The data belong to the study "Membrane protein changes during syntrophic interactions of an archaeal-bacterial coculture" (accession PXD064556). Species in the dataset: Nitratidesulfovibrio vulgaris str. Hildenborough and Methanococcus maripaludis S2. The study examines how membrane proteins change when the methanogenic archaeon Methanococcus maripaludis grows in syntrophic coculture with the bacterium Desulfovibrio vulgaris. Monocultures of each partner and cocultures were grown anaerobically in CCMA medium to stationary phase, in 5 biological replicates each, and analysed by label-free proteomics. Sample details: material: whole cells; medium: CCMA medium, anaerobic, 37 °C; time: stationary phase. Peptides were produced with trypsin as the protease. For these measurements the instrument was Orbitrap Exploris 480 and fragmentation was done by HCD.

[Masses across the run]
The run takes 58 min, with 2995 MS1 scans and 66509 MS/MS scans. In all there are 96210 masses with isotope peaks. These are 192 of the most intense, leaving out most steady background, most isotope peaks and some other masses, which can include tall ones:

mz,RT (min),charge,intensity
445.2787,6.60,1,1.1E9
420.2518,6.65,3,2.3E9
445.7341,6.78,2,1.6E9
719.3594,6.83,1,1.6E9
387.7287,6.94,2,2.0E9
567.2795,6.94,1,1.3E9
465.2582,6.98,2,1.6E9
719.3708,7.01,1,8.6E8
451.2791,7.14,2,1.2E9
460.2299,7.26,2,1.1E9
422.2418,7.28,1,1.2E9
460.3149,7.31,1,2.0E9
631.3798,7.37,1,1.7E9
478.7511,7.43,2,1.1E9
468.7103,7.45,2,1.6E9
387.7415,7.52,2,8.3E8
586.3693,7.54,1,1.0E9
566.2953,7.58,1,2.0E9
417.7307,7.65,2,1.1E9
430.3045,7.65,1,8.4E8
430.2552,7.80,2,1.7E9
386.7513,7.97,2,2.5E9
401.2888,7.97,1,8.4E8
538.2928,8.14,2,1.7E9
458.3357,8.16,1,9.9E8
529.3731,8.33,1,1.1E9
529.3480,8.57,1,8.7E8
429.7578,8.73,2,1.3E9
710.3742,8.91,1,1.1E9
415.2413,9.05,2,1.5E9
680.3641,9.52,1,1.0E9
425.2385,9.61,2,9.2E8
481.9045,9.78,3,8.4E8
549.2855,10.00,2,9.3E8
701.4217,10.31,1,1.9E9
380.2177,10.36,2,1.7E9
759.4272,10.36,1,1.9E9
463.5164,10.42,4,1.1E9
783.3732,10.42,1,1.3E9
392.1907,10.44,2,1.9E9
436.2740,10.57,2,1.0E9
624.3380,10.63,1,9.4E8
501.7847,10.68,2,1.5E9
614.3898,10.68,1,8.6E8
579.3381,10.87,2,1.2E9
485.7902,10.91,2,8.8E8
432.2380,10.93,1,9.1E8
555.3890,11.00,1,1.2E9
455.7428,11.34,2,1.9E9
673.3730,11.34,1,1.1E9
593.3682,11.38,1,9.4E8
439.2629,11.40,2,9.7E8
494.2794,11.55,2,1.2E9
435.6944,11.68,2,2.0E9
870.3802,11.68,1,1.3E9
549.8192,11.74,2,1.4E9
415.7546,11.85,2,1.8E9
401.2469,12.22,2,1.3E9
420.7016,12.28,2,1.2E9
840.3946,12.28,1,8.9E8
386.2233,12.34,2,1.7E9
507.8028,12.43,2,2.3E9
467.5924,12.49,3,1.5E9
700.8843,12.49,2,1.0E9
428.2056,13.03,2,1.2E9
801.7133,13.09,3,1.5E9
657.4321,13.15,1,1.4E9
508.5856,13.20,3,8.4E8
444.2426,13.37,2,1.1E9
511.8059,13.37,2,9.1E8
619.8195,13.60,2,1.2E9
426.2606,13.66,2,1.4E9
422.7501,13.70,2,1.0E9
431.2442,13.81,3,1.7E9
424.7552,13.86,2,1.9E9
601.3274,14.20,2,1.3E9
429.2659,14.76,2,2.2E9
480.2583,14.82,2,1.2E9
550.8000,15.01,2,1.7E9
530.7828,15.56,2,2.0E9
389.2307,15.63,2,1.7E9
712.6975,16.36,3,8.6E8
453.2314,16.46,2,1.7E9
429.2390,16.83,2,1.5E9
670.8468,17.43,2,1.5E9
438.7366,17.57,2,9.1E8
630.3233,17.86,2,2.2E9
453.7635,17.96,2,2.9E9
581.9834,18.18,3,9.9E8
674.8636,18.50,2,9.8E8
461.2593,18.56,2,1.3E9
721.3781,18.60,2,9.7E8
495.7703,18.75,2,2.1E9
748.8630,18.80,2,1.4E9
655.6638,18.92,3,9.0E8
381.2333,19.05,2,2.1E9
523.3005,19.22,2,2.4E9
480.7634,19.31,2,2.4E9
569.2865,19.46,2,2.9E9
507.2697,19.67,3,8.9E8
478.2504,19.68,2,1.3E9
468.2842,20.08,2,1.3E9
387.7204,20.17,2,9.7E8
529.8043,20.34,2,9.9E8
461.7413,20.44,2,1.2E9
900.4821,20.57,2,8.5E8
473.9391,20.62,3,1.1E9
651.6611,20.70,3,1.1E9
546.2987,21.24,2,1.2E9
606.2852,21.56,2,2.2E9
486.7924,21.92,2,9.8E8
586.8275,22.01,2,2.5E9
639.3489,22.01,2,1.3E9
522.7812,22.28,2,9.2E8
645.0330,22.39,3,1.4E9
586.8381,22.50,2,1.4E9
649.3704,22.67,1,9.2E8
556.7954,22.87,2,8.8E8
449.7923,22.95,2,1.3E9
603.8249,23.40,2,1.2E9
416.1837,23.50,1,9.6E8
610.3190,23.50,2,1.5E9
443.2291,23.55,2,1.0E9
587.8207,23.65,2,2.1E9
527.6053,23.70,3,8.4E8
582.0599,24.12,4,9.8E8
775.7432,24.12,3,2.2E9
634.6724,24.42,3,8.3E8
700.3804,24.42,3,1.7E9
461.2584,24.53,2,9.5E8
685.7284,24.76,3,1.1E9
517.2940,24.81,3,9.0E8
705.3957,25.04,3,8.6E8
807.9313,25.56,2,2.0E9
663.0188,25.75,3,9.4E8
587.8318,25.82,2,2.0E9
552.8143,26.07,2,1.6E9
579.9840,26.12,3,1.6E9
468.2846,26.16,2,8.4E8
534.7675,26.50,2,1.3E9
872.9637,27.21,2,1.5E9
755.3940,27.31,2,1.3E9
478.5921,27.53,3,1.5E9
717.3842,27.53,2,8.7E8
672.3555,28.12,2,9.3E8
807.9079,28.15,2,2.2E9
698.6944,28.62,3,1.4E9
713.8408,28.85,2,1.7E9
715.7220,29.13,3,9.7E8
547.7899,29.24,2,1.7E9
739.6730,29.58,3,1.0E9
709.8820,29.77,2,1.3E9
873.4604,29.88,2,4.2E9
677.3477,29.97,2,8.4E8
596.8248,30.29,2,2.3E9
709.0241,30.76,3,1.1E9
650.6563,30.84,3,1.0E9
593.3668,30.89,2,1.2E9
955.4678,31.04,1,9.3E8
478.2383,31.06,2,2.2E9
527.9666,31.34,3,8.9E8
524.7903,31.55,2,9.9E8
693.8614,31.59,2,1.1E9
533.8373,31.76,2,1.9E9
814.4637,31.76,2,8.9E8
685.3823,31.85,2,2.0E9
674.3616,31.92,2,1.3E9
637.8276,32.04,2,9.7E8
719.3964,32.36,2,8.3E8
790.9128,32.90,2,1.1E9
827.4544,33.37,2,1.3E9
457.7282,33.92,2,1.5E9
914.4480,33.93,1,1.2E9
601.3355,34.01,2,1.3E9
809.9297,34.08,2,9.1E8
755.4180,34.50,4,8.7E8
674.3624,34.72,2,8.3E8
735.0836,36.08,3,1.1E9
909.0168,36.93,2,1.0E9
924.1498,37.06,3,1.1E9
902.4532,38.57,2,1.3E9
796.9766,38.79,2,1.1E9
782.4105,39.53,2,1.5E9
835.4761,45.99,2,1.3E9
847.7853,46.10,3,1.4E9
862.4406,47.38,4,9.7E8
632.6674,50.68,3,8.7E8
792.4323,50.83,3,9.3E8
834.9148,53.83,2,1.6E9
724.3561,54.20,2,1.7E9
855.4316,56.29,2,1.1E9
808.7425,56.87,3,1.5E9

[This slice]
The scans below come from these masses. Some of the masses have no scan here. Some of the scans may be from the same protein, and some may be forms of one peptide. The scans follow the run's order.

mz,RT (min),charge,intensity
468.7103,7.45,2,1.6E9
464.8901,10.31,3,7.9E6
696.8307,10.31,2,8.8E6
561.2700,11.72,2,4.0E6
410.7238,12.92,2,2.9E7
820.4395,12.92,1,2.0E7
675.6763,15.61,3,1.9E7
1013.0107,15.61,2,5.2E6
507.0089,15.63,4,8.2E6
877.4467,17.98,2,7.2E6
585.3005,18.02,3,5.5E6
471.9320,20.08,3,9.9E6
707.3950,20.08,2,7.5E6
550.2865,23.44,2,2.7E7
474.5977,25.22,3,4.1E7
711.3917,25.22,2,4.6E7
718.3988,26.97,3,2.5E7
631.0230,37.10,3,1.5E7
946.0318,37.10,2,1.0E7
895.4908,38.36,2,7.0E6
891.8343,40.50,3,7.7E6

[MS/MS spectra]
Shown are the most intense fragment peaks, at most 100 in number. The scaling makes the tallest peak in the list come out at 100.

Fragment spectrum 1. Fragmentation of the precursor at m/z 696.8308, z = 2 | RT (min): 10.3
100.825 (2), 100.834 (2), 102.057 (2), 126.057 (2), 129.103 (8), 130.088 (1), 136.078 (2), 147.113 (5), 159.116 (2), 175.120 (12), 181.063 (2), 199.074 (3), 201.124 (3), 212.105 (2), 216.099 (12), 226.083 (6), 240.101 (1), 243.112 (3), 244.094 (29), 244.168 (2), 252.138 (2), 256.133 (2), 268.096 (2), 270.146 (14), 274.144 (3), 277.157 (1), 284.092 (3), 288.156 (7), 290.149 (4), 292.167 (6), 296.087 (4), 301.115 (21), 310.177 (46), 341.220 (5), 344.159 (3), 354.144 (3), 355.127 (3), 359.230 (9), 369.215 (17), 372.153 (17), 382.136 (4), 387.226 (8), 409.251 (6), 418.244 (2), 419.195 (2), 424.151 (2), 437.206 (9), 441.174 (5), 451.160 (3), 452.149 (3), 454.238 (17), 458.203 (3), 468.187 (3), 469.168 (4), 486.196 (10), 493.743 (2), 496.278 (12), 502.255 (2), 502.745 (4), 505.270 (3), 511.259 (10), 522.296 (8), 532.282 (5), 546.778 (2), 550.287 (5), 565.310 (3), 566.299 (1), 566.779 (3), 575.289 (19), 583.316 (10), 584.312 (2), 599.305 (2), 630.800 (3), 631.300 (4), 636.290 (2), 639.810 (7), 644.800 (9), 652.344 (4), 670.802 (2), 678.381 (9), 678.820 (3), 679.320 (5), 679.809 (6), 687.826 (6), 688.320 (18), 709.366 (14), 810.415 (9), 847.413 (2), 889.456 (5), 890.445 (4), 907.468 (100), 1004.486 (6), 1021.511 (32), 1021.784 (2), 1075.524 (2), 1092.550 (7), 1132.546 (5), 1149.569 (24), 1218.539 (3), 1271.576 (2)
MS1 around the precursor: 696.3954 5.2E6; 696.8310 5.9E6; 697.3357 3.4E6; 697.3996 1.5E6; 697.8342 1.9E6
Call: NEGANPTGSFKDR
Confidence in the match: almost certain
Source protein: Threonine synthase (thrC, Q6M0Y3, Methanococcus maripaludis)
Fragment matches: 175.120 = y1 | 290.149 = y2 | 418.244 = y3 | 565.310 = y4 | 652.344 = y5 | 709.366 = y6 | 810.415 = y7 | 907.468 = y8 | 454.238 = y8²⁺ | 1021.511 = y9 | 511.259 = y9²⁺ | 1092.550 = y10 | 546.778 = y10²⁺ | 1149.569 = y11 | 575.289 = y11²⁺ | 639.810 = y12²⁺ | 244.094 = b2 | 301.115 = b3 | 372.153 = b4 | 486.196 = b5 | 1218.539 = b12 | 889.456 = y8-H2O | 890.445 = y8-NH3 | 1004.486 = y9-NH3 | 502.255 = y9-H2O²⁺ | 502.745 = y9-NH3²⁺ | 1075.524 = y10-NH3 | 1132.546 = y11-NH3 | 566.779 = y11-NH3²⁺ | 630.800 = y12-H2O²⁺ | 631.300 = y12-NH3²⁺ | 226.083 = b2-H2O | 284.092 = b3-NH3 | 354.144 = b4-H2O | 355.127 = b4-NH3 | 468.187 = b5-H2O | 469.168 = b5-NH3 | 216.099 = a2 | 344.159 = a4 | 458.203 = a5 | 687.826 = parent-H2O²⁺ | 688.320 = parent-NH3²⁺ | 212.105 = int. NP | 243.112 = int. GAN | 256.133 = int. PTG | 102.057 = Imm-E

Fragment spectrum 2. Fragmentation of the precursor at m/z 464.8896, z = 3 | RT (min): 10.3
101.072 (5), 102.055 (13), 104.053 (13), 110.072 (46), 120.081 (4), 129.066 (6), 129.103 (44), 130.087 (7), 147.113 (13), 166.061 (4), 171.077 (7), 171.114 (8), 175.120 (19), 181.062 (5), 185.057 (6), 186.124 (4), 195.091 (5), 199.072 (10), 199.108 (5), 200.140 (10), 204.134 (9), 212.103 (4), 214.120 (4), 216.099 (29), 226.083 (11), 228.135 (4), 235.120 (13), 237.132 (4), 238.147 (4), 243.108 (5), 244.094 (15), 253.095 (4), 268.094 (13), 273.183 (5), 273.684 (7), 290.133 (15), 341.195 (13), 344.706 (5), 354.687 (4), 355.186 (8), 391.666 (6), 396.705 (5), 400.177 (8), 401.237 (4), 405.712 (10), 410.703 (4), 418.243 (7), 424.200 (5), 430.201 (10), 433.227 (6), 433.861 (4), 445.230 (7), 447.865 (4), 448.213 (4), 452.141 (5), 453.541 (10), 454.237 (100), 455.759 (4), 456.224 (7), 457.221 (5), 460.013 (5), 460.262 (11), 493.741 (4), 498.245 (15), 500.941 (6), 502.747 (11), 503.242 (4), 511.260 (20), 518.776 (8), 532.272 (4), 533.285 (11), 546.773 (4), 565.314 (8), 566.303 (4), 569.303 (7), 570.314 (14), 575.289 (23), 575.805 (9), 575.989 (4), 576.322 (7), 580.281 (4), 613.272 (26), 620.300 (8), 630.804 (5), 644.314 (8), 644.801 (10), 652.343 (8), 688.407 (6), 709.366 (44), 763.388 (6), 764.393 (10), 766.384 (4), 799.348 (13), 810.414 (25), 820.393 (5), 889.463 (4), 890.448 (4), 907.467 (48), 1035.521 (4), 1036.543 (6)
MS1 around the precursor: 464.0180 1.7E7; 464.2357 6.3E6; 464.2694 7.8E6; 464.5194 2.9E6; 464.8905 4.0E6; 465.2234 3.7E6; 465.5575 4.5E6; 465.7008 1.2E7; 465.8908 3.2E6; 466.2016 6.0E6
Same neutral mass as scan 1, at another charge and at about the same time. Recurring here: that scan's y5, y6, y7, y8, y8²⁺, y9²⁺, y10²⁺ and y11²⁺.
Call: NEGANPTGSFKDR
Confidence in the match: almost certain
Source protein: Threonine synthase (thrC, Q6M0Y3, Methanococcus maripaludis)
Fragment matches: 175.120 = y1 | 418.243 = y3 | 565.314 = y4 | 652.343 = y5 | 709.366 = y6 | 355.186 = y6²⁺ | 810.414 = y7 | 405.712 = y7²⁺ | 907.467 = y8 | 454.237 = y8²⁺ | 511.260 = y9²⁺ | 546.773 = y10²⁺ | 575.289 = y11²⁺ | 244.094 = b2 | 396.705 = y7-H2O²⁺ | 889.463 = y8-H2O | 890.448 = y8-NH3 | 445.230 = y8-H2O²⁺ | 502.747 = y9-NH3²⁺ | 630.804 = y12-H2O²⁺ | 226.083 = b2-H2O | 216.099 = a2 | 243.108 = int. GAN | 102.055 = Imm-E | 120.081 = Imm-F
Likely also present: KKPHVNIGTIGHIDHGK (4+), giving 147.113 = y1 | 204.134 = y2 | 341.195 = y3 | 456.224 = y4 | 569.303 = y5 | 763.388 = y7

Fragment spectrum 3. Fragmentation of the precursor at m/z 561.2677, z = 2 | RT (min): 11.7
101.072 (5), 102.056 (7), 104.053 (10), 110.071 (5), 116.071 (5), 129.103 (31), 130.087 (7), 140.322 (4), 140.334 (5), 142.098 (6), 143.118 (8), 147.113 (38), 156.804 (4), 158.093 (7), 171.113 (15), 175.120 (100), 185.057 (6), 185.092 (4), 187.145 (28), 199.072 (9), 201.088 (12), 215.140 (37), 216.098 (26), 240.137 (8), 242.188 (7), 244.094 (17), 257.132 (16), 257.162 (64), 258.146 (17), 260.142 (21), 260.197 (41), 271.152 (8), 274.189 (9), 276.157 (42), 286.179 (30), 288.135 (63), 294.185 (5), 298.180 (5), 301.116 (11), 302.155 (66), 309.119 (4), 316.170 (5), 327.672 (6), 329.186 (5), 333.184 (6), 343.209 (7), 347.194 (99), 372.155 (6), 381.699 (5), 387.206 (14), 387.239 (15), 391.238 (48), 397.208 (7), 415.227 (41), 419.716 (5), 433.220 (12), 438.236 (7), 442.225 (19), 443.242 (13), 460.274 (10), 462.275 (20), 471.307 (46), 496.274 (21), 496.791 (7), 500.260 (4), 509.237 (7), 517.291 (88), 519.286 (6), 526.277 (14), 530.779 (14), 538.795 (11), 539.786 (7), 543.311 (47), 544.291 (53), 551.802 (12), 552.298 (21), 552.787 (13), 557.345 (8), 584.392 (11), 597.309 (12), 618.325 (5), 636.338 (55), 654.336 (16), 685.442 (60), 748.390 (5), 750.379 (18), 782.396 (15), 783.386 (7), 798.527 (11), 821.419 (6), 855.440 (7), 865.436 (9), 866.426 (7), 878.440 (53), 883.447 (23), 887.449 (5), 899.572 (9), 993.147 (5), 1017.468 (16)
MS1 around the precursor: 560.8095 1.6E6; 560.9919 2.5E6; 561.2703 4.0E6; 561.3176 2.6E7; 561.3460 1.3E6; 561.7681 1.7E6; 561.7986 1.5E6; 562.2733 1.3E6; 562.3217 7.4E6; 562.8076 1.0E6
Against scan 2, the neutral mass is about 271.13 Da lighter. Recurring here: that scan's b2. Shifted by that mass: scan 2's y3 to 147.113 (y1 here), y4 to 294.185 (y2 here), y6 to 438.236 (y4 here), y8 to 636.338 (y6 here).
Call: NEGANPTGSFK
Confidence in the match: highly likely
Source protein: Threonine synthase (thrC, Q6M0Y3, Methanococcus maripaludis)
Fragment matches: 147.113 = y1 | 294.185 = y2 | 438.236 = y4 | 636.338 = y6 | 750.379 = y7 | 821.419 = y8 | 878.440 = y9 | 244.094 = b2 | 301.116 = b3 | 372.155 = b4 | 129.103 = y1-H2O | 130.087 = y1-NH3 | 618.325 = y6-H2O | 216.098 = a2 | 102.056 = Imm-E

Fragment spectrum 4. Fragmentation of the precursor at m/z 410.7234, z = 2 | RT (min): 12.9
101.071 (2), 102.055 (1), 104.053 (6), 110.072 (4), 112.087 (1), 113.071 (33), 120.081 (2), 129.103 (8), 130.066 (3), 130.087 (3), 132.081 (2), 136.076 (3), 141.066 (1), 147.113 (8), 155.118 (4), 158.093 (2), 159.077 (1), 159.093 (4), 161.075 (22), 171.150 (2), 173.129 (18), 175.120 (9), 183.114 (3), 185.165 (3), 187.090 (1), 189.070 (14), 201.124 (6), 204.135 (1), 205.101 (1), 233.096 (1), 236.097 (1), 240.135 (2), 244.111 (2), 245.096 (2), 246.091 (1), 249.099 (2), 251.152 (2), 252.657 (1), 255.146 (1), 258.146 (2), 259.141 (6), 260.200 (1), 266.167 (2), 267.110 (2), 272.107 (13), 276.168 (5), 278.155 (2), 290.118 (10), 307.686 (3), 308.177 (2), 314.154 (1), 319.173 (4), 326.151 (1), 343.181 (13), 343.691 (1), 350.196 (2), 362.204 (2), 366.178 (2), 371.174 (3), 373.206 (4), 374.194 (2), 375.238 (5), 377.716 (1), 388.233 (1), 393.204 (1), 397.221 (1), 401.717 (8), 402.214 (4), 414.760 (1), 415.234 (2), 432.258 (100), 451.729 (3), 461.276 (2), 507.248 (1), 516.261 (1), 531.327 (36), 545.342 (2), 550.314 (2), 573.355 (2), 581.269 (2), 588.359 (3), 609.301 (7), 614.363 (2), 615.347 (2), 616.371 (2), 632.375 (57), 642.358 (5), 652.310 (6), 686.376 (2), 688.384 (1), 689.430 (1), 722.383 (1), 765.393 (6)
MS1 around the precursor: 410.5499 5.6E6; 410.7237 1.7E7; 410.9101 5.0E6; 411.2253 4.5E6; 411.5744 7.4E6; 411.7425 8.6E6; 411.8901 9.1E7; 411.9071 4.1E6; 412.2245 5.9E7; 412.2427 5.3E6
Call: GMTVGVTR
Confidence in the match: almost certain
Source protein: Threonine synthase (thrC, Q6M0Y3, Methanococcus maripaludis)
Fragment matches: 175.120 = y1 | 276.168 = y2 | 375.238 = y3 | 432.258 = y4 | 531.327 = y5 | 266.167 = y5²⁺ | 632.375 = y6 | 189.070 = b2 | 290.118 = b3 | 158.093 = y1-NH3 | 259.141 = y2-NH3 | 415.234 = y4-NH3 | 614.363 = y6-H2O | 615.347 = y6-NH3 | 307.686 = y6-H2O²⁺ | 308.177 = y6-NH3²⁺ | 373.206 = y7-H2O²⁺ | 272.107 = b3-H2O | 371.174 = b4-H2O | 161.075 = a2 | 401.717 = parent-H2O²⁺ | 173.129 = int. TV-CO | 183.114 = int. TV-H2O | 201.124 = int. TV | 205.101 = int. MT-CO | 233.096 = int. MT | 240.135 = int. TVG-H2O | 258.146 = int. TVG | 104.053 = Imm-M | 112.087 = Imm-R-NH3
Likely also present: VHHLQAIISGR (3+), giving 319.173 = y3 | 374.194 = b3 | 545.342 = y5 | 686.376 = b6

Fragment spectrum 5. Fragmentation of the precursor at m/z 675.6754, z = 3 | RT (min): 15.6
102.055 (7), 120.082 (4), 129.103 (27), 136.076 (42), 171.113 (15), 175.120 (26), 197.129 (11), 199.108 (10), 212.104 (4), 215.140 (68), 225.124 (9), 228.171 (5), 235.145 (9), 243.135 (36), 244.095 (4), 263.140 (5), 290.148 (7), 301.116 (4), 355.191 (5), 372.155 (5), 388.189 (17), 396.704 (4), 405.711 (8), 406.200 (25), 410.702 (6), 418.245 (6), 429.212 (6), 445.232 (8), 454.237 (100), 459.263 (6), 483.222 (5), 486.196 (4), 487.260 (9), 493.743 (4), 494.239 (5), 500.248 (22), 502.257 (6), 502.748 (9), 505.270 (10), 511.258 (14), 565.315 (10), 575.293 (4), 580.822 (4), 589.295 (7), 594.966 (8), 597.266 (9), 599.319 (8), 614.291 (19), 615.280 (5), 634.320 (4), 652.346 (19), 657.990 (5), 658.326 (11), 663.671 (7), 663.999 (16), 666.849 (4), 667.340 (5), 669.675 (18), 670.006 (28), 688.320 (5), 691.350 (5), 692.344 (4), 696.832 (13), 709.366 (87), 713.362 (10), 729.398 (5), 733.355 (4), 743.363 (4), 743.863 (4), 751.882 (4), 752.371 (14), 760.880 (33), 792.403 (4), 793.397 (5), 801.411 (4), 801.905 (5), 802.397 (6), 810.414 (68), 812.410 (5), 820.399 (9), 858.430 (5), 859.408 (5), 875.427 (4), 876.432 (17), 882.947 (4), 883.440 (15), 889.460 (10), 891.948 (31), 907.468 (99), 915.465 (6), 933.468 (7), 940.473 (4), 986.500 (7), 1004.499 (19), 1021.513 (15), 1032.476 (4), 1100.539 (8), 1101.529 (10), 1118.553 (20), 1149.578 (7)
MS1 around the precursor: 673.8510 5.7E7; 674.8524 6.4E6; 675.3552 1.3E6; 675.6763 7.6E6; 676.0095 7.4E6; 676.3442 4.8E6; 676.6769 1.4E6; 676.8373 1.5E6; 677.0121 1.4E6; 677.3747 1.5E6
Relative to scan 1, the neutral mass is about 632.36 Da heavier. Shared peaks include scan 1's y6, y7, y8, y8²⁺, y9, y9²⁺, y11 and y11²⁺. Shifted by that mass: scan 1's b3 to 933.468 (b8 here), b4 to 1004.499 (b9 here), b5 to 1118.553 (b10 here).
Call: ELYVKNEGANPTGSFKDR
Confidence in the match: almost certain
Source protein: Threonine synthase (thrC, Q6M0Y3, Methanococcus maripaludis)
Fragment matches: 175.120 = y1 | 290.148 = y2 | 418.245 = y3 | 565.315 = y4 | 652.346 = y5 | 709.366 = y6 | 355.191 = y6²⁺ | 810.414 = y7 | 405.711 = y7²⁺ | 907.468 = y8 | 454.237 = y8²⁺ | 1021.513 = y9 | 511.258 = y9²⁺ | 1149.578 = y11 | 575.293 = y11²⁺ | 696.832 = y13²⁺ | 760.880 = y14²⁺ | 891.948 = y16²⁺ | 594.966 = y16³⁺ | 243.135 = b2 | 406.200 = b3 | 505.270 = b4 | 933.468 = b8 | 1004.499 = b9 | 1118.553 = b10 | 691.350 = y6-H2O | 692.344 = y6-NH3 | 792.403 = y7-H2O | 396.704 = y7-H2O²⁺ | 889.460 = y8-H2O | 445.232 = y8-H2O²⁺ | 502.257 = y9-H2O²⁺ | 502.748 = y9-NH3²⁺ | 688.320 = y13-NH3²⁺ | 751.882 = y14-H2O²⁺ | 752.371 = y14-NH3²⁺ | 801.411 = y15-H2O²⁺ | 801.905 = y15-NH3²⁺ | 882.947 = y16-H2O²⁺ | 883.440 = y16-NH3²⁺ | 225.124 = b2-H2O | 388.189 = b3-H2O | 487.260 = b4-H2O | 729.398 = b6-H2O | 915.465 = b8-H2O | 986.500 = b9-H2O | 494.239 = b9-NH3²⁺ | 1100.539 = b10-H2O | 1101.529 = b10-NH3 | 102.055 = a1 | 215.140 = a2 | 669.675 = parent-H2O³⁺ | 670.006 = parent-NH3³⁺ | 171.113 = int. PT-CO | 199.108 = int. PT | 212.104 = int. NP | 228.171 = int. VK | 235.145 = int. YV-CO | 244.095 = int. NE | 263.140 = int. YV | 301.116 = int. NEG | 372.155 = int. NEGA | 429.212 = int. KNEG | 120.082 = Imm-F | 136.076 = Imm-Y

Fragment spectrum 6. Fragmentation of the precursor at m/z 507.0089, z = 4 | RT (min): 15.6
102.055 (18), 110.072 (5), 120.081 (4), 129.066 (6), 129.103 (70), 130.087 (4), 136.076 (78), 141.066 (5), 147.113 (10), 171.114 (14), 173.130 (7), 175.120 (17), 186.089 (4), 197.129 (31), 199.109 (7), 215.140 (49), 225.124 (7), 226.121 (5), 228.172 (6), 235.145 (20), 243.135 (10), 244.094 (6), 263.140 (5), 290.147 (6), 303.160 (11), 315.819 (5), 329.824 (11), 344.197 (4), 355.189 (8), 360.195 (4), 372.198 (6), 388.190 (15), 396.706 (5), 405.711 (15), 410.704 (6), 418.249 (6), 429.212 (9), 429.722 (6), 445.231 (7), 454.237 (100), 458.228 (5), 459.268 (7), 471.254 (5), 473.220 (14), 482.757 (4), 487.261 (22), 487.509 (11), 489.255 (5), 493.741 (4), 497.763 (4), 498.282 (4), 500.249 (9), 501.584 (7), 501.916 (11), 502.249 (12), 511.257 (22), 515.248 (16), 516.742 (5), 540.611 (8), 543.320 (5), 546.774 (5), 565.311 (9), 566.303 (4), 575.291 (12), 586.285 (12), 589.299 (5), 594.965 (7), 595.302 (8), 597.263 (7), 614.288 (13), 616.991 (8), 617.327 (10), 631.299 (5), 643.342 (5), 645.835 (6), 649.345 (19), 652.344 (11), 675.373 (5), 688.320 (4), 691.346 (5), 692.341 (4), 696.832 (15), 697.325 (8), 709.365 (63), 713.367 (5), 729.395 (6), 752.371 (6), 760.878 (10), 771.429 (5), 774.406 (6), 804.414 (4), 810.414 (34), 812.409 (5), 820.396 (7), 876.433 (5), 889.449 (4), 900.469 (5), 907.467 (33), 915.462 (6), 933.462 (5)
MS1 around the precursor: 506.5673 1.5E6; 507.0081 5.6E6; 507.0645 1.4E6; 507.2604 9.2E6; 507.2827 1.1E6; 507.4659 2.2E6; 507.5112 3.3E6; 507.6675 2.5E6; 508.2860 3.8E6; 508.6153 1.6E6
The same neutral mass as scan 5, in a different charge state and at about the same time. Shared peaks include scan 5's y7²⁺, y8, y8²⁺, y9²⁺, y11²⁺, y13²⁺, y14²⁺ and y16³⁺.
Call: ELYVKNEGANPTGSFKDR
Confidence in the match: almost certain
Source protein: Threonine synthase (thrC, Q6M0Y3, Methanococcus maripaludis)
Fragment matches: 175.120 = y1 | 290.147 = y2 | 565.311 = y4 | 652.344 = y5 | 709.365 = y6 | 355.189 = y6²⁺ | 810.414 = y7 | 405.711 = y7²⁺ | 907.467 = y8 | 454.237 = y8²⁺ | 303.160 = y8³⁺ | 511.257 = y9²⁺ | 546.774 = y10²⁺ | 575.291 = y11²⁺ | 696.832 = y13²⁺ | 760.878 = y14²⁺ | 540.611 = y15³⁺ | 594.965 = y16³⁺ | 243.135 = b2 | 692.341 = y6-NH3 | 396.706 = y7-H2O²⁺ | 889.449 = y8-H2O | 445.231 = y8-H2O²⁺ | 502.249 = y9-H2O²⁺ | 631.299 = y12-NH3²⁺ | 688.320 = y13-NH3²⁺ | 752.371 = y14-NH3²⁺ | 225.124 = b2-H2O | 388.190 = b3-H2O | 487.261 = b4-H2O | 729.395 = b6-H2O | 429.722 = b7-H2O²⁺ | 915.462 = b8-H2O | 102.055 = a1 | 215.140 = a2 | 129.066 = int. GA | 171.114 = int. PT-CO | 186.089 = int. AN | 199.109 = int. PT | 228.172 = int. VK | 235.145 = int. YV-CO | 244.094 = int. NE | 263.140 = int. YV | 429.212 = int. KNEG | 120.081 = Imm-F | 136.076 = Imm-Y | 595.302 = y16³⁺ M+1

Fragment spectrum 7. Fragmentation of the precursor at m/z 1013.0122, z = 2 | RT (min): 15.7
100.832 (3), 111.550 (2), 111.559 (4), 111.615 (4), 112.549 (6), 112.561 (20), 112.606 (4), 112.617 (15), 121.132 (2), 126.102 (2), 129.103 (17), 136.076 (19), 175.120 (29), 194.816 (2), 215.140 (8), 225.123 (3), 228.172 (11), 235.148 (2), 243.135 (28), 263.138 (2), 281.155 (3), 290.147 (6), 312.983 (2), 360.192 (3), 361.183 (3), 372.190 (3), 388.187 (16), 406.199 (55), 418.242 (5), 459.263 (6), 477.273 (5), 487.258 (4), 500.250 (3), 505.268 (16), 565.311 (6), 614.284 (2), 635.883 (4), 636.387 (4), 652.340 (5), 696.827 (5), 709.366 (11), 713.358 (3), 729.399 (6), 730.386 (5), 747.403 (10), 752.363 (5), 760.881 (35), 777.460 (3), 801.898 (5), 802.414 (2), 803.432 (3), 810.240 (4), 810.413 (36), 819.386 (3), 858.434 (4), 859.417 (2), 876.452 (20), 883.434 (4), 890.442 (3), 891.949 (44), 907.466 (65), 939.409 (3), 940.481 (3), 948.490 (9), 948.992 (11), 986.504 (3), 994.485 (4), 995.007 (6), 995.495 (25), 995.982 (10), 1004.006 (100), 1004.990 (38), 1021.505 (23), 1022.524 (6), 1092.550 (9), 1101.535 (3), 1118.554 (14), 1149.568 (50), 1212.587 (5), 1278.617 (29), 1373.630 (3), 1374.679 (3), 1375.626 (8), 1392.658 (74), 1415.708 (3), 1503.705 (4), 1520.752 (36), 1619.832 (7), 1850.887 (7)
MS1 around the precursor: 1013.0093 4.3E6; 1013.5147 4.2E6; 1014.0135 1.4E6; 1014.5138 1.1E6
The same neutral mass as scan 6, at another charge and at about the same time. Shared peaks include that scan's y2, y4, y5, y6, y7, y8, y13²⁺ and y14²⁺.
Call: ELYVKNEGANPTGSFKDR
Confidence in the match: almost certain
Source protein: Threonine synthase (thrC, Q6M0Y3, Methanococcus maripaludis)
Fragment matches: 175.120 = y1 | 290.147 = y2 | 418.242 = y3 | 565.311 = y4 | 652.340 = y5 | 709.366 = y6 | 810.413 = y7 | 907.466 = y8 | 1021.505 = y9 | 1092.550 = y10 | 1149.568 = y11 | 1278.617 = y12 | 1392.658 = y13 | 696.827 = y13²⁺ | 1520.752 = y14 | 760.881 = y14²⁺ | 1619.832 = y15 | 891.949 = y16²⁺ | 948.490 = y17²⁺ | 243.135 = b2 | 406.199 = b3 | 505.268 = b4 | 747.403 = b6 | 876.452 = b7 | 1118.554 = b10 | 1850.887 = b17 | 890.442 = y8-NH3 | 1375.626 = y13-NH3 | 752.363 = y14-NH3²⁺ | 801.898 = y15-NH3²⁺ | 883.434 = y16-NH3²⁺ | 225.123 = b2-H2O | 388.187 = b3-H2O | 487.258 = b4-H2O | 729.399 = b6-H2O | 730.386 = b6-NH3 | 858.434 = b7-H2O | 859.417 = b7-NH3 | 986.504 = b9-H2O | 1101.535 = b10-NH3 | 215.140 = a2 | 477.273 = a4 | 1004.006 = parent-H2O²⁺ | 228.172 = int. VK | 263.138 = int. YV | 372.190 = int. KNE | 136.076 = Imm-Y | 948.992 = y17²⁺ M+1

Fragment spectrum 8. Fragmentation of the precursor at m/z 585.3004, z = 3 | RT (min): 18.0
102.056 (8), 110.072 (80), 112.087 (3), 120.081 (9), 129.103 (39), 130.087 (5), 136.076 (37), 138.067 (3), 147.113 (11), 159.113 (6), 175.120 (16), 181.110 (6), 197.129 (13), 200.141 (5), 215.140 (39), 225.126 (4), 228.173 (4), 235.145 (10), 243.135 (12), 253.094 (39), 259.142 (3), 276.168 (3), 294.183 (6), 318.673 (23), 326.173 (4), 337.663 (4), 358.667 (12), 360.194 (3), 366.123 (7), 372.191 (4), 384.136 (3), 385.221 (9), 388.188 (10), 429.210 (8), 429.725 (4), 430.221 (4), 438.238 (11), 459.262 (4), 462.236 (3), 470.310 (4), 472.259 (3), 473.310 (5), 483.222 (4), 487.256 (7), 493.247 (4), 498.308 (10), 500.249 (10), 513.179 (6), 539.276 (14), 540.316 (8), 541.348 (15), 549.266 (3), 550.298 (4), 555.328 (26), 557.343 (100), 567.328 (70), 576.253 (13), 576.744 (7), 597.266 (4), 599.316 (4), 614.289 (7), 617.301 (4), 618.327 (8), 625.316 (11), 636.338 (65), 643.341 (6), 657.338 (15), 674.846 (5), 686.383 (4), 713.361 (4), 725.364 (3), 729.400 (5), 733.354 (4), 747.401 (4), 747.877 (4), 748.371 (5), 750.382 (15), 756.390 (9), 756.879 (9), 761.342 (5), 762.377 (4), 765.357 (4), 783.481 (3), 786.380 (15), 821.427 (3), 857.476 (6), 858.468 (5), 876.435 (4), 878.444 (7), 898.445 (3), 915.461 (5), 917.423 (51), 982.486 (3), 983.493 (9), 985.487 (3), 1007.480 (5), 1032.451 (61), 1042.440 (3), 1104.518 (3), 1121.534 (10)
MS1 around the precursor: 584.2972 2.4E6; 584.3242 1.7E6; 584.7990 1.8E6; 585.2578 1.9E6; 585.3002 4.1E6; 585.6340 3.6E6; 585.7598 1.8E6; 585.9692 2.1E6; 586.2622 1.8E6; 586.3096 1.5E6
Compared with scan 5, the neutral mass is about 271.12 Da lighter. Shared peaks include that scan's b2. Moved by the same mass, divided by the ion's charge: that scan's y4 to 294.183 (y2 here), y6 to 438.238 (y4 here), y7 to 539.276 (y5 here), y8 to 636.338 (y6 here), y8²⁺ to 318.673 (y6²⁺ here).
Call: ELYVKNEGANPTGSFK
Confidence in the match: almost certain
Source protein: Threonine synthase (thrC, Q6M0Y3, Methanococcus maripaludis)
Fragment matches: 147.113 = y1 | 294.183 = y2 | 438.238 = y4 | 539.276 = y5 | 636.338 = y6 | 318.673 = y6²⁺ | 750.382 = y7 | 821.427 = y8 | 878.444 = y9 | 1007.480 = y10 | 1121.534 = y11 | 625.316 = y12²⁺ | 674.846 = y13²⁺ | 756.390 = y14²⁺ | 243.135 = b2 | 747.401 = b6 | 876.435 = b7 | 129.103 = y1-H2O | 130.087 = y1-NH3 | 618.327 = y6-H2O | 733.354 = y7-NH3 | 1104.518 = y11-NH3 | 747.877 = y14-NH3²⁺ | 225.126 = b2-H2O | 388.188 = b3-H2O | 487.256 = b4-H2O | 729.400 = b6-H2O | 429.725 = b7-H2O²⁺ | 430.221 = b7-NH3²⁺ | 915.461 = b8-H2O | 102.056 = a1 | 215.140 = a2 | 372.191 = int. KNE | 429.210 = int. KNEG | 120.081 = Imm-F | 136.076 = Imm-Y
Likely also present: HDMEAFYTR (2+), giving 175.120 = y1 | 253.094 = b2 | 276.168 = y2 | 384.136 = b3 | 513.179 = b4 | 657.338 = y5 | 786.380 = y6 | 917.423 = y7 | 1032.451 = y8

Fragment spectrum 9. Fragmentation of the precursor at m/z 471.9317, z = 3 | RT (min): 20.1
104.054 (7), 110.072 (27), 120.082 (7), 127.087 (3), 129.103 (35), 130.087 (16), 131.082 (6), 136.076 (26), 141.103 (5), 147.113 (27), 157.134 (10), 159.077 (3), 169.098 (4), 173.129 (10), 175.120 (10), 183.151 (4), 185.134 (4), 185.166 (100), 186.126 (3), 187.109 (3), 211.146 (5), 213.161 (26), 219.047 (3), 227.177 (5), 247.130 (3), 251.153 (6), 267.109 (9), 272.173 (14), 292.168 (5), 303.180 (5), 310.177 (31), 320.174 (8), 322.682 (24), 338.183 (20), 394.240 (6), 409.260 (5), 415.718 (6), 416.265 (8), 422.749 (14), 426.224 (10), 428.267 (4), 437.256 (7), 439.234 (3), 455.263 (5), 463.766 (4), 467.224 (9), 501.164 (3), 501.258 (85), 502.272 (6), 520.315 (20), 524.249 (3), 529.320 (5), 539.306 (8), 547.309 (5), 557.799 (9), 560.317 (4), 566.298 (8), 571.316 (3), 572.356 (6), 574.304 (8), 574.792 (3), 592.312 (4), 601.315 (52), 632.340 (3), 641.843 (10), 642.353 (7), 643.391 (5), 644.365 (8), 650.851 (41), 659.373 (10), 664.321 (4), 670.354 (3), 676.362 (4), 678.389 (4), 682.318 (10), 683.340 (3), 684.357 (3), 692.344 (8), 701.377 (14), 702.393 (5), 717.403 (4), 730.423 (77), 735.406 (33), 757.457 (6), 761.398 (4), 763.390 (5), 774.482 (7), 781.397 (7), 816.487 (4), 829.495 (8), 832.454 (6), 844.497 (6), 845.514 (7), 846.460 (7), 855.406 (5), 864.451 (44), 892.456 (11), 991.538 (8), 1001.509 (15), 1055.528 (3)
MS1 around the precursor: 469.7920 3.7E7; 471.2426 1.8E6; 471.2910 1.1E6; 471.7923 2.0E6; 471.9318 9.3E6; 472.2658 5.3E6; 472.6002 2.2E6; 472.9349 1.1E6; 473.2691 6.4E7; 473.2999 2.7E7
Call: IVSLHEGGTPLYK
Confidence in the match: almost certain
Source protein: Threonine synthase (thrC, Q6M0Y3, Methanococcus maripaludis)
Fragment matches: 147.113 = y1 | 310.177 = y2 | 520.315 = y4 | 678.389 = y6 | 735.406 = y7 | 864.451 = y8 | 1001.509 = y9 | 501.258 = y9²⁺ | 557.799 = y10²⁺ | 601.315 = y11²⁺ | 650.851 = y12²⁺ | 213.161 = b2 | 129.103 = y1-H2O | 130.087 = y1-NH3 | 292.168 = y2-H2O | 717.403 = y7-H2O | 592.312 = y11-H2O²⁺ | 641.843 = y12-H2O²⁺ | 185.166 = a2 | 131.082 = int. GT-CO | 159.077 = int. GT | 169.098 = int. VS-H2O | 183.151 = int. PL-CO | 187.109 = int. VS | 211.146 = int. PL | 251.153 = int. LH | 267.109 = int. HE | 320.174 = int. SLH-H2O | 338.183 = int. SLH | 437.256 = int. VSLH | 467.224 = int. SLHE | 110.072 = Imm-H | 136.076 = Imm-Y
Likely also present: LVSAVNLAR (2+), giving 175.120 = y1 | 572.356 = y5 | 643.391 = y6 | 730.423 = y7 | 829.495 = y8

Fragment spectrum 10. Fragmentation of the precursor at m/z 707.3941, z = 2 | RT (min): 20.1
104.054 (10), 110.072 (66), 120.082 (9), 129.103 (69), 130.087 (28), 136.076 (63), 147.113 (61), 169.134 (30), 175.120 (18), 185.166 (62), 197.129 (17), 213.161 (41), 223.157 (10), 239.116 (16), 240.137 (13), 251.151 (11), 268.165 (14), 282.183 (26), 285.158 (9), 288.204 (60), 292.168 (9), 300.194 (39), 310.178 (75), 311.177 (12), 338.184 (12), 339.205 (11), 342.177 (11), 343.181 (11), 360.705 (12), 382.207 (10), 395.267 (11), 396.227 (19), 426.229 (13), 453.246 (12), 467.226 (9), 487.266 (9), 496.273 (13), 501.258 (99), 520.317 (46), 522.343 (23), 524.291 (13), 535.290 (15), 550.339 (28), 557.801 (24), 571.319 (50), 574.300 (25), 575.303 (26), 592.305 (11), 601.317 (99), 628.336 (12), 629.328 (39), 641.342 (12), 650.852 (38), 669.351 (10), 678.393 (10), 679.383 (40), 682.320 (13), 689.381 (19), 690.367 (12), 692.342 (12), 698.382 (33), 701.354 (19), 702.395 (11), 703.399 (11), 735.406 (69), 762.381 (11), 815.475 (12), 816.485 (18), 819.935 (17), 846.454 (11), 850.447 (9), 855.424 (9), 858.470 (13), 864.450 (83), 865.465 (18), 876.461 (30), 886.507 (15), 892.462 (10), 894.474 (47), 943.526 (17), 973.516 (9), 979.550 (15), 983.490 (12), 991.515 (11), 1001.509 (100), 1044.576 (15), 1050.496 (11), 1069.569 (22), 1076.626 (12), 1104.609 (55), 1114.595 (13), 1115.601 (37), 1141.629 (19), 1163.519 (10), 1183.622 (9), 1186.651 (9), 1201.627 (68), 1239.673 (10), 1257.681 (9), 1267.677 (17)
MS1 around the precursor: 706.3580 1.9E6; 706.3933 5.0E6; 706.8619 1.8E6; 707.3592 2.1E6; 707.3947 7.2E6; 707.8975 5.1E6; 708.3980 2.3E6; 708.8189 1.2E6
Same neutral mass as scan 9, in a different charge state and at about the same time. The peaks in common include scan 9's y4, y7, y8, y9, y9²⁺, y10²⁺, y11²⁺ and y12²⁺.
Call: IVSLHEGGTPLYK
Confidence in the match: almost certain
Source protein: Threonine synthase (thrC, Q6M0Y3, Methanococcus maripaludis)
Fragment matches: 147.113 = y1 | 310.178 = y2 | 520.317 = y4 | 735.406 = y7 | 864.450 = y8 | 1001.509 = y9 | 501.258 = y9²⁺ | 1114.595 = y10 | 557.801 = y10²⁺ | 1201.627 = y11 | 601.317 = y11²⁺ | 650.852 = y12²⁺ | 213.161 = b2 | 300.194 = b3 | 550.339 = b5 | 679.383 = b6 | 894.474 = b9 | 1104.609 = b11 | 1267.677 = b12 | 129.103 = y1-H2O | 130.087 = y1-NH3 | 292.168 = y2-H2O | 1183.622 = y11-H2O | 282.183 = b3-H2O | 395.267 = b4-H2O | 876.461 = b9-H2O | 973.516 = b10-H2O | 487.266 = b10-H2O²⁺ | 185.166 = a2 | 522.343 = a5 | 1239.673 = a12 | 698.382 = parent-H2O²⁺ | 223.157 = int. LH-CO | 251.151 = int. LH | 338.184 = int. SLH | 467.226 = int. SLHE | 110.072 = Imm-H | 136.076 = Imm-Y

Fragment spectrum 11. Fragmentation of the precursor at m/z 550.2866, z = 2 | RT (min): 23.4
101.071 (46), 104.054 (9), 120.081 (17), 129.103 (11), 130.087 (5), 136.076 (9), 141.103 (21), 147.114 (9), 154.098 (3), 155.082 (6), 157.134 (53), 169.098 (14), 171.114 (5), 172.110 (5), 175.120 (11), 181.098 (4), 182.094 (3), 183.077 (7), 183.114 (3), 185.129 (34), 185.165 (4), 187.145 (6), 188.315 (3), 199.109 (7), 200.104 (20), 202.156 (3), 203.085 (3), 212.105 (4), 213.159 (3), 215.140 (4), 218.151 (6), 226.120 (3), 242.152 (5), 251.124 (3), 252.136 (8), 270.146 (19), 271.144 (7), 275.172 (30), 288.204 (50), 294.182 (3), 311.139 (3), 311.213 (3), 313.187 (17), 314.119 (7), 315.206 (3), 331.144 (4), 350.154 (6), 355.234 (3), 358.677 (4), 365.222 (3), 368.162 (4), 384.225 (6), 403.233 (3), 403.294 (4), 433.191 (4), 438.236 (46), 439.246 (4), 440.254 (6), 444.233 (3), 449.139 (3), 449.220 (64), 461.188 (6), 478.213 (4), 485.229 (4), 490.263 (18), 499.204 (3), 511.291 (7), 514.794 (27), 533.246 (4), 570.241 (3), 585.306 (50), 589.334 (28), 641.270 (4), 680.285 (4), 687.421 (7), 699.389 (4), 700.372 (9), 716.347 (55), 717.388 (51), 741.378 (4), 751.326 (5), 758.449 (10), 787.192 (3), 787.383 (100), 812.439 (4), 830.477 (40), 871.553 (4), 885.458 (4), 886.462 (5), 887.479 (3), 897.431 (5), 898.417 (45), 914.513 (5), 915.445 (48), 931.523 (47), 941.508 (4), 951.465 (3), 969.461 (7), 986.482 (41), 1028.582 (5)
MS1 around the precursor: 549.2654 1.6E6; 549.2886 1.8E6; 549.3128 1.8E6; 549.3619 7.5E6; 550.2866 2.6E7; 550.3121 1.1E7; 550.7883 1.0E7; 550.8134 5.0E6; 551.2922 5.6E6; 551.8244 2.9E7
Call: LAQAMFYGAK
Confidence in the match: almost certain
Source protein: Threonine synthase (thrC, Q6M0Y3, Methanococcus maripaludis)
Fragment matches: 147.114 = y1 | 218.151 = y2 | 275.172 = y3 | 438.236 = y4 | 585.306 = y5 | 716.347 = y6 | 358.677 = y6²⁺ | 787.383 = y7 | 915.445 = y8 | 986.482 = y9 | 185.129 = b2 | 313.187 = b3 | 384.225 = b4 | 129.103 = y1-H2O | 130.087 = y1-NH3 | 898.417 = y8-NH3 | 969.461 = y9-NH3 | 485.229 = y9-NH3²⁺ | 157.134 = a2 | 172.110 = int. AQ-CO | 200.104 = int. AQ | 203.085 = int. AM | 271.144 = int. AQA | 311.139 = int. FY | 331.144 = int. QAM | 350.154 = int. AMF | 368.162 = int. FYG | 478.213 = int. QAMF | 499.204 = int. MFYG | 101.071 = Imm-Q | 104.054 = Imm-M | 120.081 = Imm-F | 136.076 = Imm-Y

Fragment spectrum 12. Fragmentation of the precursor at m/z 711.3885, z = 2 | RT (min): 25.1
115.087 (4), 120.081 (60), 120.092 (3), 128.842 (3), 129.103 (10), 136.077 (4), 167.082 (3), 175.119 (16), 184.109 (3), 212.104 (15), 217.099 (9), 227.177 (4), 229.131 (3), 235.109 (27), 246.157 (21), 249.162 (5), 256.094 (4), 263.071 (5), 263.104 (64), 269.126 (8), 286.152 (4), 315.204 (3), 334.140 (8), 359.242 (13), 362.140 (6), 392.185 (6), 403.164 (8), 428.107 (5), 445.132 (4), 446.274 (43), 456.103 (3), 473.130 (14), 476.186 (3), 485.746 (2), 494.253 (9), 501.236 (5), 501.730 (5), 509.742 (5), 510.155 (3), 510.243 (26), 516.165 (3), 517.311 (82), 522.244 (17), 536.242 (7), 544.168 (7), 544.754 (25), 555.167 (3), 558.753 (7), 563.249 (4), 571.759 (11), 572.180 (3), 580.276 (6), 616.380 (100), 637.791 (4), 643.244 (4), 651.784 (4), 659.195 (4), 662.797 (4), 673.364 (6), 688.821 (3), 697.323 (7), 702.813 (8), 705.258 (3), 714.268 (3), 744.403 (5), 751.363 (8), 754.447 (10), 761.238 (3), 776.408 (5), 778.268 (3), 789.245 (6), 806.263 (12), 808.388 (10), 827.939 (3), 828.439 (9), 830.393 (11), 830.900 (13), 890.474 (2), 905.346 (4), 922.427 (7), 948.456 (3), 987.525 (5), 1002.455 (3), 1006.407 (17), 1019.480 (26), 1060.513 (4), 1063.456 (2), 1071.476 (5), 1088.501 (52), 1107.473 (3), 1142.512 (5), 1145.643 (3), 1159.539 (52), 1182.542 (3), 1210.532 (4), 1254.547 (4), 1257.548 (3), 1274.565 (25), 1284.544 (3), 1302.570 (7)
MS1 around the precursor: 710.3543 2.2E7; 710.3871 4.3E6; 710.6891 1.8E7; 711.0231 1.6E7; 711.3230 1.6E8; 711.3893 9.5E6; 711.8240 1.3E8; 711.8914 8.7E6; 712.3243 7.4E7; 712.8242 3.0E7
Call: YLDYLPVKDPAK
Confidence in the match: more likely than not
Source protein: Threonine synthase (thrC, Q6M0Y3, Methanococcus maripaludis), if the peptide is right
Fragment matches: 315.204 = y3 | 754.447 = y7 | 1145.643 = y10 | 392.185 = b3 | 129.103 = y1-H2O | 249.162 = a2 | 136.077 = Imm-Y

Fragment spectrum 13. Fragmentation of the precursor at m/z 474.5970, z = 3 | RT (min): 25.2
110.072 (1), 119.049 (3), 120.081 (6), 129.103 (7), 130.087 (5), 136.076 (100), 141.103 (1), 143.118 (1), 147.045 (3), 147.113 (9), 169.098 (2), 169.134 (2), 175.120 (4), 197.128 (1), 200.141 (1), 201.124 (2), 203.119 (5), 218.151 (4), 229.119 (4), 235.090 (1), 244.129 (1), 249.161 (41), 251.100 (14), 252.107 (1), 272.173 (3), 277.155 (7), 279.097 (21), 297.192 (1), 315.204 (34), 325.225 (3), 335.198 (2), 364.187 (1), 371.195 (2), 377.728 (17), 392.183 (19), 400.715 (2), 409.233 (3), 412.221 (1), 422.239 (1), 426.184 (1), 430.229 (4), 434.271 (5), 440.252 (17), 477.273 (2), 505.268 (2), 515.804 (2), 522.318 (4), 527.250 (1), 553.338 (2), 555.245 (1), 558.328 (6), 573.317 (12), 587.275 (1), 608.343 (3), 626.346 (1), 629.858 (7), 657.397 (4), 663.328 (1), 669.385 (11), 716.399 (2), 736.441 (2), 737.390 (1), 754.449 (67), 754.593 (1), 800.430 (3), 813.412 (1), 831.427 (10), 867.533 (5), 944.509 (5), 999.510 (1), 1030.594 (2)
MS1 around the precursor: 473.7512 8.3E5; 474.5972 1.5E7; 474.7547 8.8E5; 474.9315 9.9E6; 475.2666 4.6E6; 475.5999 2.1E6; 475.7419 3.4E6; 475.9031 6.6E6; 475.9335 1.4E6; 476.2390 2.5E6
Call: YLDYLPVKDPAK
Confidence in the match: almost certain
Source protein: Threonine synthase (thrC, Q6M0Y3, Methanococcus maripaludis)
Fragment matches: 147.113 = y1 | 218.151 = y2 | 315.204 = y3 | 430.229 = y4 | 558.328 = y5 | 657.397 = y6 | 754.449 = y7 | 377.728 = y7²⁺ | 867.533 = y8 | 434.271 = y8²⁺ | 1030.594 = y9 | 515.804 = y9²⁺ | 573.317 = y10²⁺ | 629.858 = y11²⁺ | 277.155 = b2 | 392.183 = b3 | 555.245 = b4 | 129.103 = y1-H2O | 130.087 = y1-NH3 | 200.141 = y2-H2O | 201.124 = y2-NH3 | 297.192 = y3-H2O | 412.221 = y4-H2O | 736.441 = y7-H2O | 249.161 = a2 | 364.187 = a3 | 527.250 = a4 | 141.103 = int. PA-CO | 169.098 = int. PA | 169.134 = int. PV-CO | 197.128 = int. PV | 229.119 = int. LD | 244.129 = int. KD | 279.097 = int. DY | 325.225 = int. PVK | 440.252 = int. PVKD | 505.268 = int. LDYL | 608.343 = int. PVKDPA | 136.076 = Imm-Y

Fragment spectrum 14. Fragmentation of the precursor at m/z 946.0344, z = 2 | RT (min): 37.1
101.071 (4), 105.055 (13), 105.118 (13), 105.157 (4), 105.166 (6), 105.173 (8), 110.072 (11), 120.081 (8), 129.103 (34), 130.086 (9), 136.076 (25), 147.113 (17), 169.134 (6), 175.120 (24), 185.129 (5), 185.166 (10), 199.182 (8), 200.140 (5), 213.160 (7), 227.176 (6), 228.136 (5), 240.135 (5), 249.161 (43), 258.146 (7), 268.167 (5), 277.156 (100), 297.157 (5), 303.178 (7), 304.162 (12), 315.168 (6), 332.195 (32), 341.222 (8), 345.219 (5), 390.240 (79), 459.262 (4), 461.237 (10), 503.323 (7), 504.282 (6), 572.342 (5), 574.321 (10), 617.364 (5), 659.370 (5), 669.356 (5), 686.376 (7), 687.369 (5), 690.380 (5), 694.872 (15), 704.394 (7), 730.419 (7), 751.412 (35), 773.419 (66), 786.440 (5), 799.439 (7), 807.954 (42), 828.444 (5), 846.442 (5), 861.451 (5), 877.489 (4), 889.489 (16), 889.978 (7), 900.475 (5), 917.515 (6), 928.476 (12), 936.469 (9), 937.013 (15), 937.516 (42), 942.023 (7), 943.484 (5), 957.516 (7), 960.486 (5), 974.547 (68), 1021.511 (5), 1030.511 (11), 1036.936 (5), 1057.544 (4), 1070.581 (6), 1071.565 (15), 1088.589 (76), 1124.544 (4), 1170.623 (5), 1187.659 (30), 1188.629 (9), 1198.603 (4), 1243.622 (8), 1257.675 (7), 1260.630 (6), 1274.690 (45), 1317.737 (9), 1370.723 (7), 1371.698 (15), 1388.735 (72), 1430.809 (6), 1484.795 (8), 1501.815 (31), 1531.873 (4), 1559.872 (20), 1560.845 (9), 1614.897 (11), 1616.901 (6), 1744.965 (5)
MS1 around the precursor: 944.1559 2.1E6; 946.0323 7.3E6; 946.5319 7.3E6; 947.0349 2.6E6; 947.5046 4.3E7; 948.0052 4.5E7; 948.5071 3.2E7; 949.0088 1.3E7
Call: LYLLNSVNPFRLEGQK
Confidence in the match: almost certain
Source protein: Threonine synthase (thrC, Q6M0Y3, Methanococcus maripaludis)
Fragment matches: 147.113 = y1 | 332.195 = y3 | 461.237 = y4 | 574.321 = y5 | 730.419 = y6 | 877.489 = y7 | 974.547 = y8 | 1088.589 = y9 | 1187.659 = y10 | 1274.690 = y11 | 1388.735 = y12 | 694.872 = y12²⁺ | 1501.815 = y13 | 751.412 = y13²⁺ | 1614.897 = y14 | 807.954 = y14²⁺ | 889.489 = y15²⁺ | 277.156 = b2 | 390.240 = b3 | 503.323 = b4 | 617.364 = b5 | 704.394 = b6 | 917.515 = b8 | 1317.737 = b11 | 659.370 = b11²⁺ | 1430.809 = b12 | 1559.872 = b13 | 1616.901 = b14 | 1744.965 = b15 | 129.103 = y1-H2O | 130.086 = y1-NH3 | 258.146 = y2-NH3 | 315.168 = y3-NH3 | 957.516 = y8-NH3 | 1070.581 = y9-H2O | 1071.565 = y9-NH3 | 1170.623 = y10-NH3 | 1257.675 = y11-NH3 | 1370.723 = y12-H2O | 1371.698 = y12-NH3 | 1484.795 = y13-NH3 | 799.439 = y14-NH3²⁺ | 687.369 = b6-NH3 | 786.440 = b7-NH3 | 900.475 = b8-NH3 | 249.161 = a2 | 1531.873 = a13 | 937.013 = parent-H2O²⁺ | 937.516 = parent-NH3²⁺ | 199.182 = int. LL-CO | 200.140 = int. LN-CO | 227.176 = int. LL | 228.136 = int. LN | 341.222 = int. LLN | 504.282 = int. YLLN | 101.071 = Imm-Q | 120.081 = Imm-F | 136.076 = Imm-Y

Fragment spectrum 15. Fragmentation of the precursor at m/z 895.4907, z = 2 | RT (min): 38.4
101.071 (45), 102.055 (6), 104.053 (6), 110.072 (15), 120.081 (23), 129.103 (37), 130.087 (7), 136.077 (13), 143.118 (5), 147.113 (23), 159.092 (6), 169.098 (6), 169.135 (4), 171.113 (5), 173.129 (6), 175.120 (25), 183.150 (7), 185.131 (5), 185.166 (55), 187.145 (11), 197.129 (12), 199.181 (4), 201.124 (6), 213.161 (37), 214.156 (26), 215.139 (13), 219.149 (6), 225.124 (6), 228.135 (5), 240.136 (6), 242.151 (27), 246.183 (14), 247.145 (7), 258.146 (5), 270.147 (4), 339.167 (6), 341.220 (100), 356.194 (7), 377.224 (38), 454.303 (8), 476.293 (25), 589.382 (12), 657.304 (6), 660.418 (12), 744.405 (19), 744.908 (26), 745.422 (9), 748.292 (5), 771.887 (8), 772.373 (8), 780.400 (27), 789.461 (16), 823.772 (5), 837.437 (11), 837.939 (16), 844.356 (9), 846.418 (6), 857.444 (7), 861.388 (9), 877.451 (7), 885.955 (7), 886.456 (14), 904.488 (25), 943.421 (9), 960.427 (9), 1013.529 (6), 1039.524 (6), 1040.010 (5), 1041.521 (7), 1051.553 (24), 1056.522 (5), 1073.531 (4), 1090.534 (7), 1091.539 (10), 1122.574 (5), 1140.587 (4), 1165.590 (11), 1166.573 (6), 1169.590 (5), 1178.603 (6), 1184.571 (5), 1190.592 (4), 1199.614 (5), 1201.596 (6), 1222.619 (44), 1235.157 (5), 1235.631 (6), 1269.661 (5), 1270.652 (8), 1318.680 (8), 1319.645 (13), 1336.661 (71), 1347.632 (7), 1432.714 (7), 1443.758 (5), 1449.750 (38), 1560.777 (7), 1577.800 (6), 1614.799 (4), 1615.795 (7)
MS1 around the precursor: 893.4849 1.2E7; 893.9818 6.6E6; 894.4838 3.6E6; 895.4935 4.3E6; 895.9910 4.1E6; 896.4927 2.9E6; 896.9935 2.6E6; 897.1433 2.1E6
Call: VIQINGNFDEALVMVK
Confidence in the match: highly likely
Source protein: Threonine synthase (thrC, Q6M0Y3, Methanococcus maripaludis)
Fragment matches: 147.113 = y1 | 246.183 = y2 | 377.224 = y3 | 476.293 = y4 | 589.382 = y5 | 660.418 = y6 | 789.461 = y7 | 904.488 = y8 | 1051.553 = y9 | 1165.590 = y10 | 1222.619 = y11 | 1336.661 = y12 | 1449.750 = y13 | 1577.800 = y14 | 213.161 = b2 | 341.220 = b3 | 454.303 = b4 | 1201.596 = b11 | 129.103 = y1-H2O | 130.087 = y1-NH3 | 1319.645 = y12-NH3 | 1432.714 = y13-NH3 | 1560.777 = y14-NH3 | 780.400 = y14-H2O²⁺ | 837.437 = y15-NH3²⁺ | 1184.571 = b11-NH3 | 185.166 = a2 | 185.131 = int. AL | 214.156 = int. IQ-CO | 228.135 = int. IN | 242.151 = int. IQ | 356.194 = int. QIN | 101.071 = Imm-Q | 102.055 = Imm-E | 104.053 = Imm-M | 120.081 = Imm-F | 837.939 = y15-NH3²⁺ M+1

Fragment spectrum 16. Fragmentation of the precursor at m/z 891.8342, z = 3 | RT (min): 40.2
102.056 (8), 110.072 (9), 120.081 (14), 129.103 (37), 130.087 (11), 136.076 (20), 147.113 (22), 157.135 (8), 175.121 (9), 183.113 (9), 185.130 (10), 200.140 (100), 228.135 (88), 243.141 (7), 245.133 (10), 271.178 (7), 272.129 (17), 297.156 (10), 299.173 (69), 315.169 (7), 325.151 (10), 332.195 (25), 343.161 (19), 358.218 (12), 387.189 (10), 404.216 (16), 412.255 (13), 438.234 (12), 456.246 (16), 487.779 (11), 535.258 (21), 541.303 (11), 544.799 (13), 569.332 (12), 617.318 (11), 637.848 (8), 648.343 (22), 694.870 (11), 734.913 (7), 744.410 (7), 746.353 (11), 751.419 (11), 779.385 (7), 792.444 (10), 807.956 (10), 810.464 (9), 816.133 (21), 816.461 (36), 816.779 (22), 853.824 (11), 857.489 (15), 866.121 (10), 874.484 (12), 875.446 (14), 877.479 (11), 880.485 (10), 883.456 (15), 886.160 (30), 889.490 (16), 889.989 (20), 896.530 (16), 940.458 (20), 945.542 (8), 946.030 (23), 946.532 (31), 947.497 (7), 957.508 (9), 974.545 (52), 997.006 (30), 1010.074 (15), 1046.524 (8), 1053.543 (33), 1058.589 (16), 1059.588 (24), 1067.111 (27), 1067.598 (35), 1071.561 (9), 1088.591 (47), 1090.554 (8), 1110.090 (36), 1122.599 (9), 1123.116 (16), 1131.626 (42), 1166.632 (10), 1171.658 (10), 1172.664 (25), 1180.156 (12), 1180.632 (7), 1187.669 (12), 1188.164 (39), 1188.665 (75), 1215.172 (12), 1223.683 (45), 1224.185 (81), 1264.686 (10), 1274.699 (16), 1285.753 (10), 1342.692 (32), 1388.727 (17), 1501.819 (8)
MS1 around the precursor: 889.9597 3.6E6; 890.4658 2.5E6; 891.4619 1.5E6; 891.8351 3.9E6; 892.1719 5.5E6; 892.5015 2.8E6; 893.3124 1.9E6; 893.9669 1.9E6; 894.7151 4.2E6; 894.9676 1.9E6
Compared with scan 14, the neutral mass is about 782.43 Da heavier. The peaks in common include scan 14's y10, y11, y12, y12²⁺, y13, y13²⁺, y14²⁺ and y15²⁺. Moved by the same mass: scan 14's b2 to 1059.588 (b9 here), b3 to 1172.664 (b10 here), b4 to 1285.753 (b11 here).
Call: NLALENKLYLLNSVNPFRLEGQK
Confidence in the match: almost certain
Source protein: Threonine synthase (thrC, Q6M0Y3, Methanococcus maripaludis)
Fragment matches: 147.113 = y1 | 332.195 = y3 | 877.479 = y7 | 974.545 = y8 | 487.779 = y8²⁺ | 1088.591 = y9 | 544.799 = y9²⁺ | 1187.669 = y10 | 1274.699 = y11 | 637.848 = y11²⁺ | 1388.727 = y12 | 694.870 = y12²⁺ | 1501.819 = y13 | 751.419 = y13²⁺ | 807.956 = y14²⁺ | 889.490 = y15²⁺ | 946.030 = y16²⁺ | 1010.074 = y17²⁺ | 1067.111 = y18²⁺ | 1131.626 = y19²⁺ | 1188.164 = y20²⁺ | 792.444 = y20³⁺ | 1223.683 = y21²⁺ | 853.824 = y22³⁺ | 228.135 = b2 | 299.173 = b3 | 412.255 = b4 | 541.303 = b5 | 896.530 = b8 | 1059.588 = b9 | 1172.664 = b10 | 1285.753 = b11 | 1171.658 = b20²⁺ | 129.103 = y1-H2O | 130.087 = y1-NH3 | 315.169 = y3-NH3 | 957.508 = y8-NH3 | 1071.561 = y9-NH3 | 880.485 = y15-H2O²⁺ | 1058.589 = y18-NH3²⁺ | 1122.599 = y19-H2O²⁺ | 1123.116 = y19-NH3²⁺ | 1215.172 = y21-NH3²⁺ | 734.913 = b13-H2O²⁺ | 889.989 = b16-H2O²⁺ | 200.140 = a2 | 271.178 = a3 | 886.160 = parent-NH3³⁺ | 157.135 = int. LA-CO | 185.130 = int. LA | 102.056 = Imm-E | 120.081 = Imm-F | 136.076 = Imm-Y | 946.532 = y16²⁺ M+1 | 1188.665 = y20²⁺ M+1 | 1224.185 = y21²⁺ M+1

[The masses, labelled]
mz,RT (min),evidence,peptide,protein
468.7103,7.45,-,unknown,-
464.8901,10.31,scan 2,NEGANPTGSFKDR,thrC
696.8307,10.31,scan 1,NEGANPTGSFKDR,thrC
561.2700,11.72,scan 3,NEGANPTGSFK,thrC
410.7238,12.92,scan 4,GMTVGVTR,thrC
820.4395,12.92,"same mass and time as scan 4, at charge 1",GMTVGVTR,thrC
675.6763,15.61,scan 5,ELYVKNEGANPTGSFKDR,thrC
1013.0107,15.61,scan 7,ELYVKNEGANPTGSFKDR,thrC
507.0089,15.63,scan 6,ELYVKNEGANPTGSFKDR,thrC
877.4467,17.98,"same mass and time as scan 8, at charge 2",ELYVKNEGANPTGSFK,thrC
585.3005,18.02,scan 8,ELYVKNEGANPTGSFK,thrC
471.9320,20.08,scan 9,IVSLHEGGTPLYK,thrC
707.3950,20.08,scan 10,IVSLHEGGTPLYK,thrC
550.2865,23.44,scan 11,LAQAMFYGAK,thrC
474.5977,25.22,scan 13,YLDYLPVKDPAK,thrC
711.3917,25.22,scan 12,YLDYLPVKDPAK (uncertain),"thrC, if the peptide is right"
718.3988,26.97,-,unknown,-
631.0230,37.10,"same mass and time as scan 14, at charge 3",LYLLNSVNPFRLEGQK,thrC
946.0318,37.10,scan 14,LYLLNSVNPFRLEGQK,thrC
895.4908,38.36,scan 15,VIQINGNFDEALVMVK,thrC
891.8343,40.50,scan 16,NLALENKLYLLNSVNPFRLEGQK,thrC

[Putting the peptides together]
- Scans 1, 2, 3, 4, 5, 6, 7, 8, 9, 10, 11, 13, 14, 15 and 16: 11 peptides of Threonine synthase (thrC, Q6M0Y3, Methanococcus maripaludis). These scans cover residues 55-79, 91-116 and 162-210 of its 404 residues. Scan 12 may belong here too.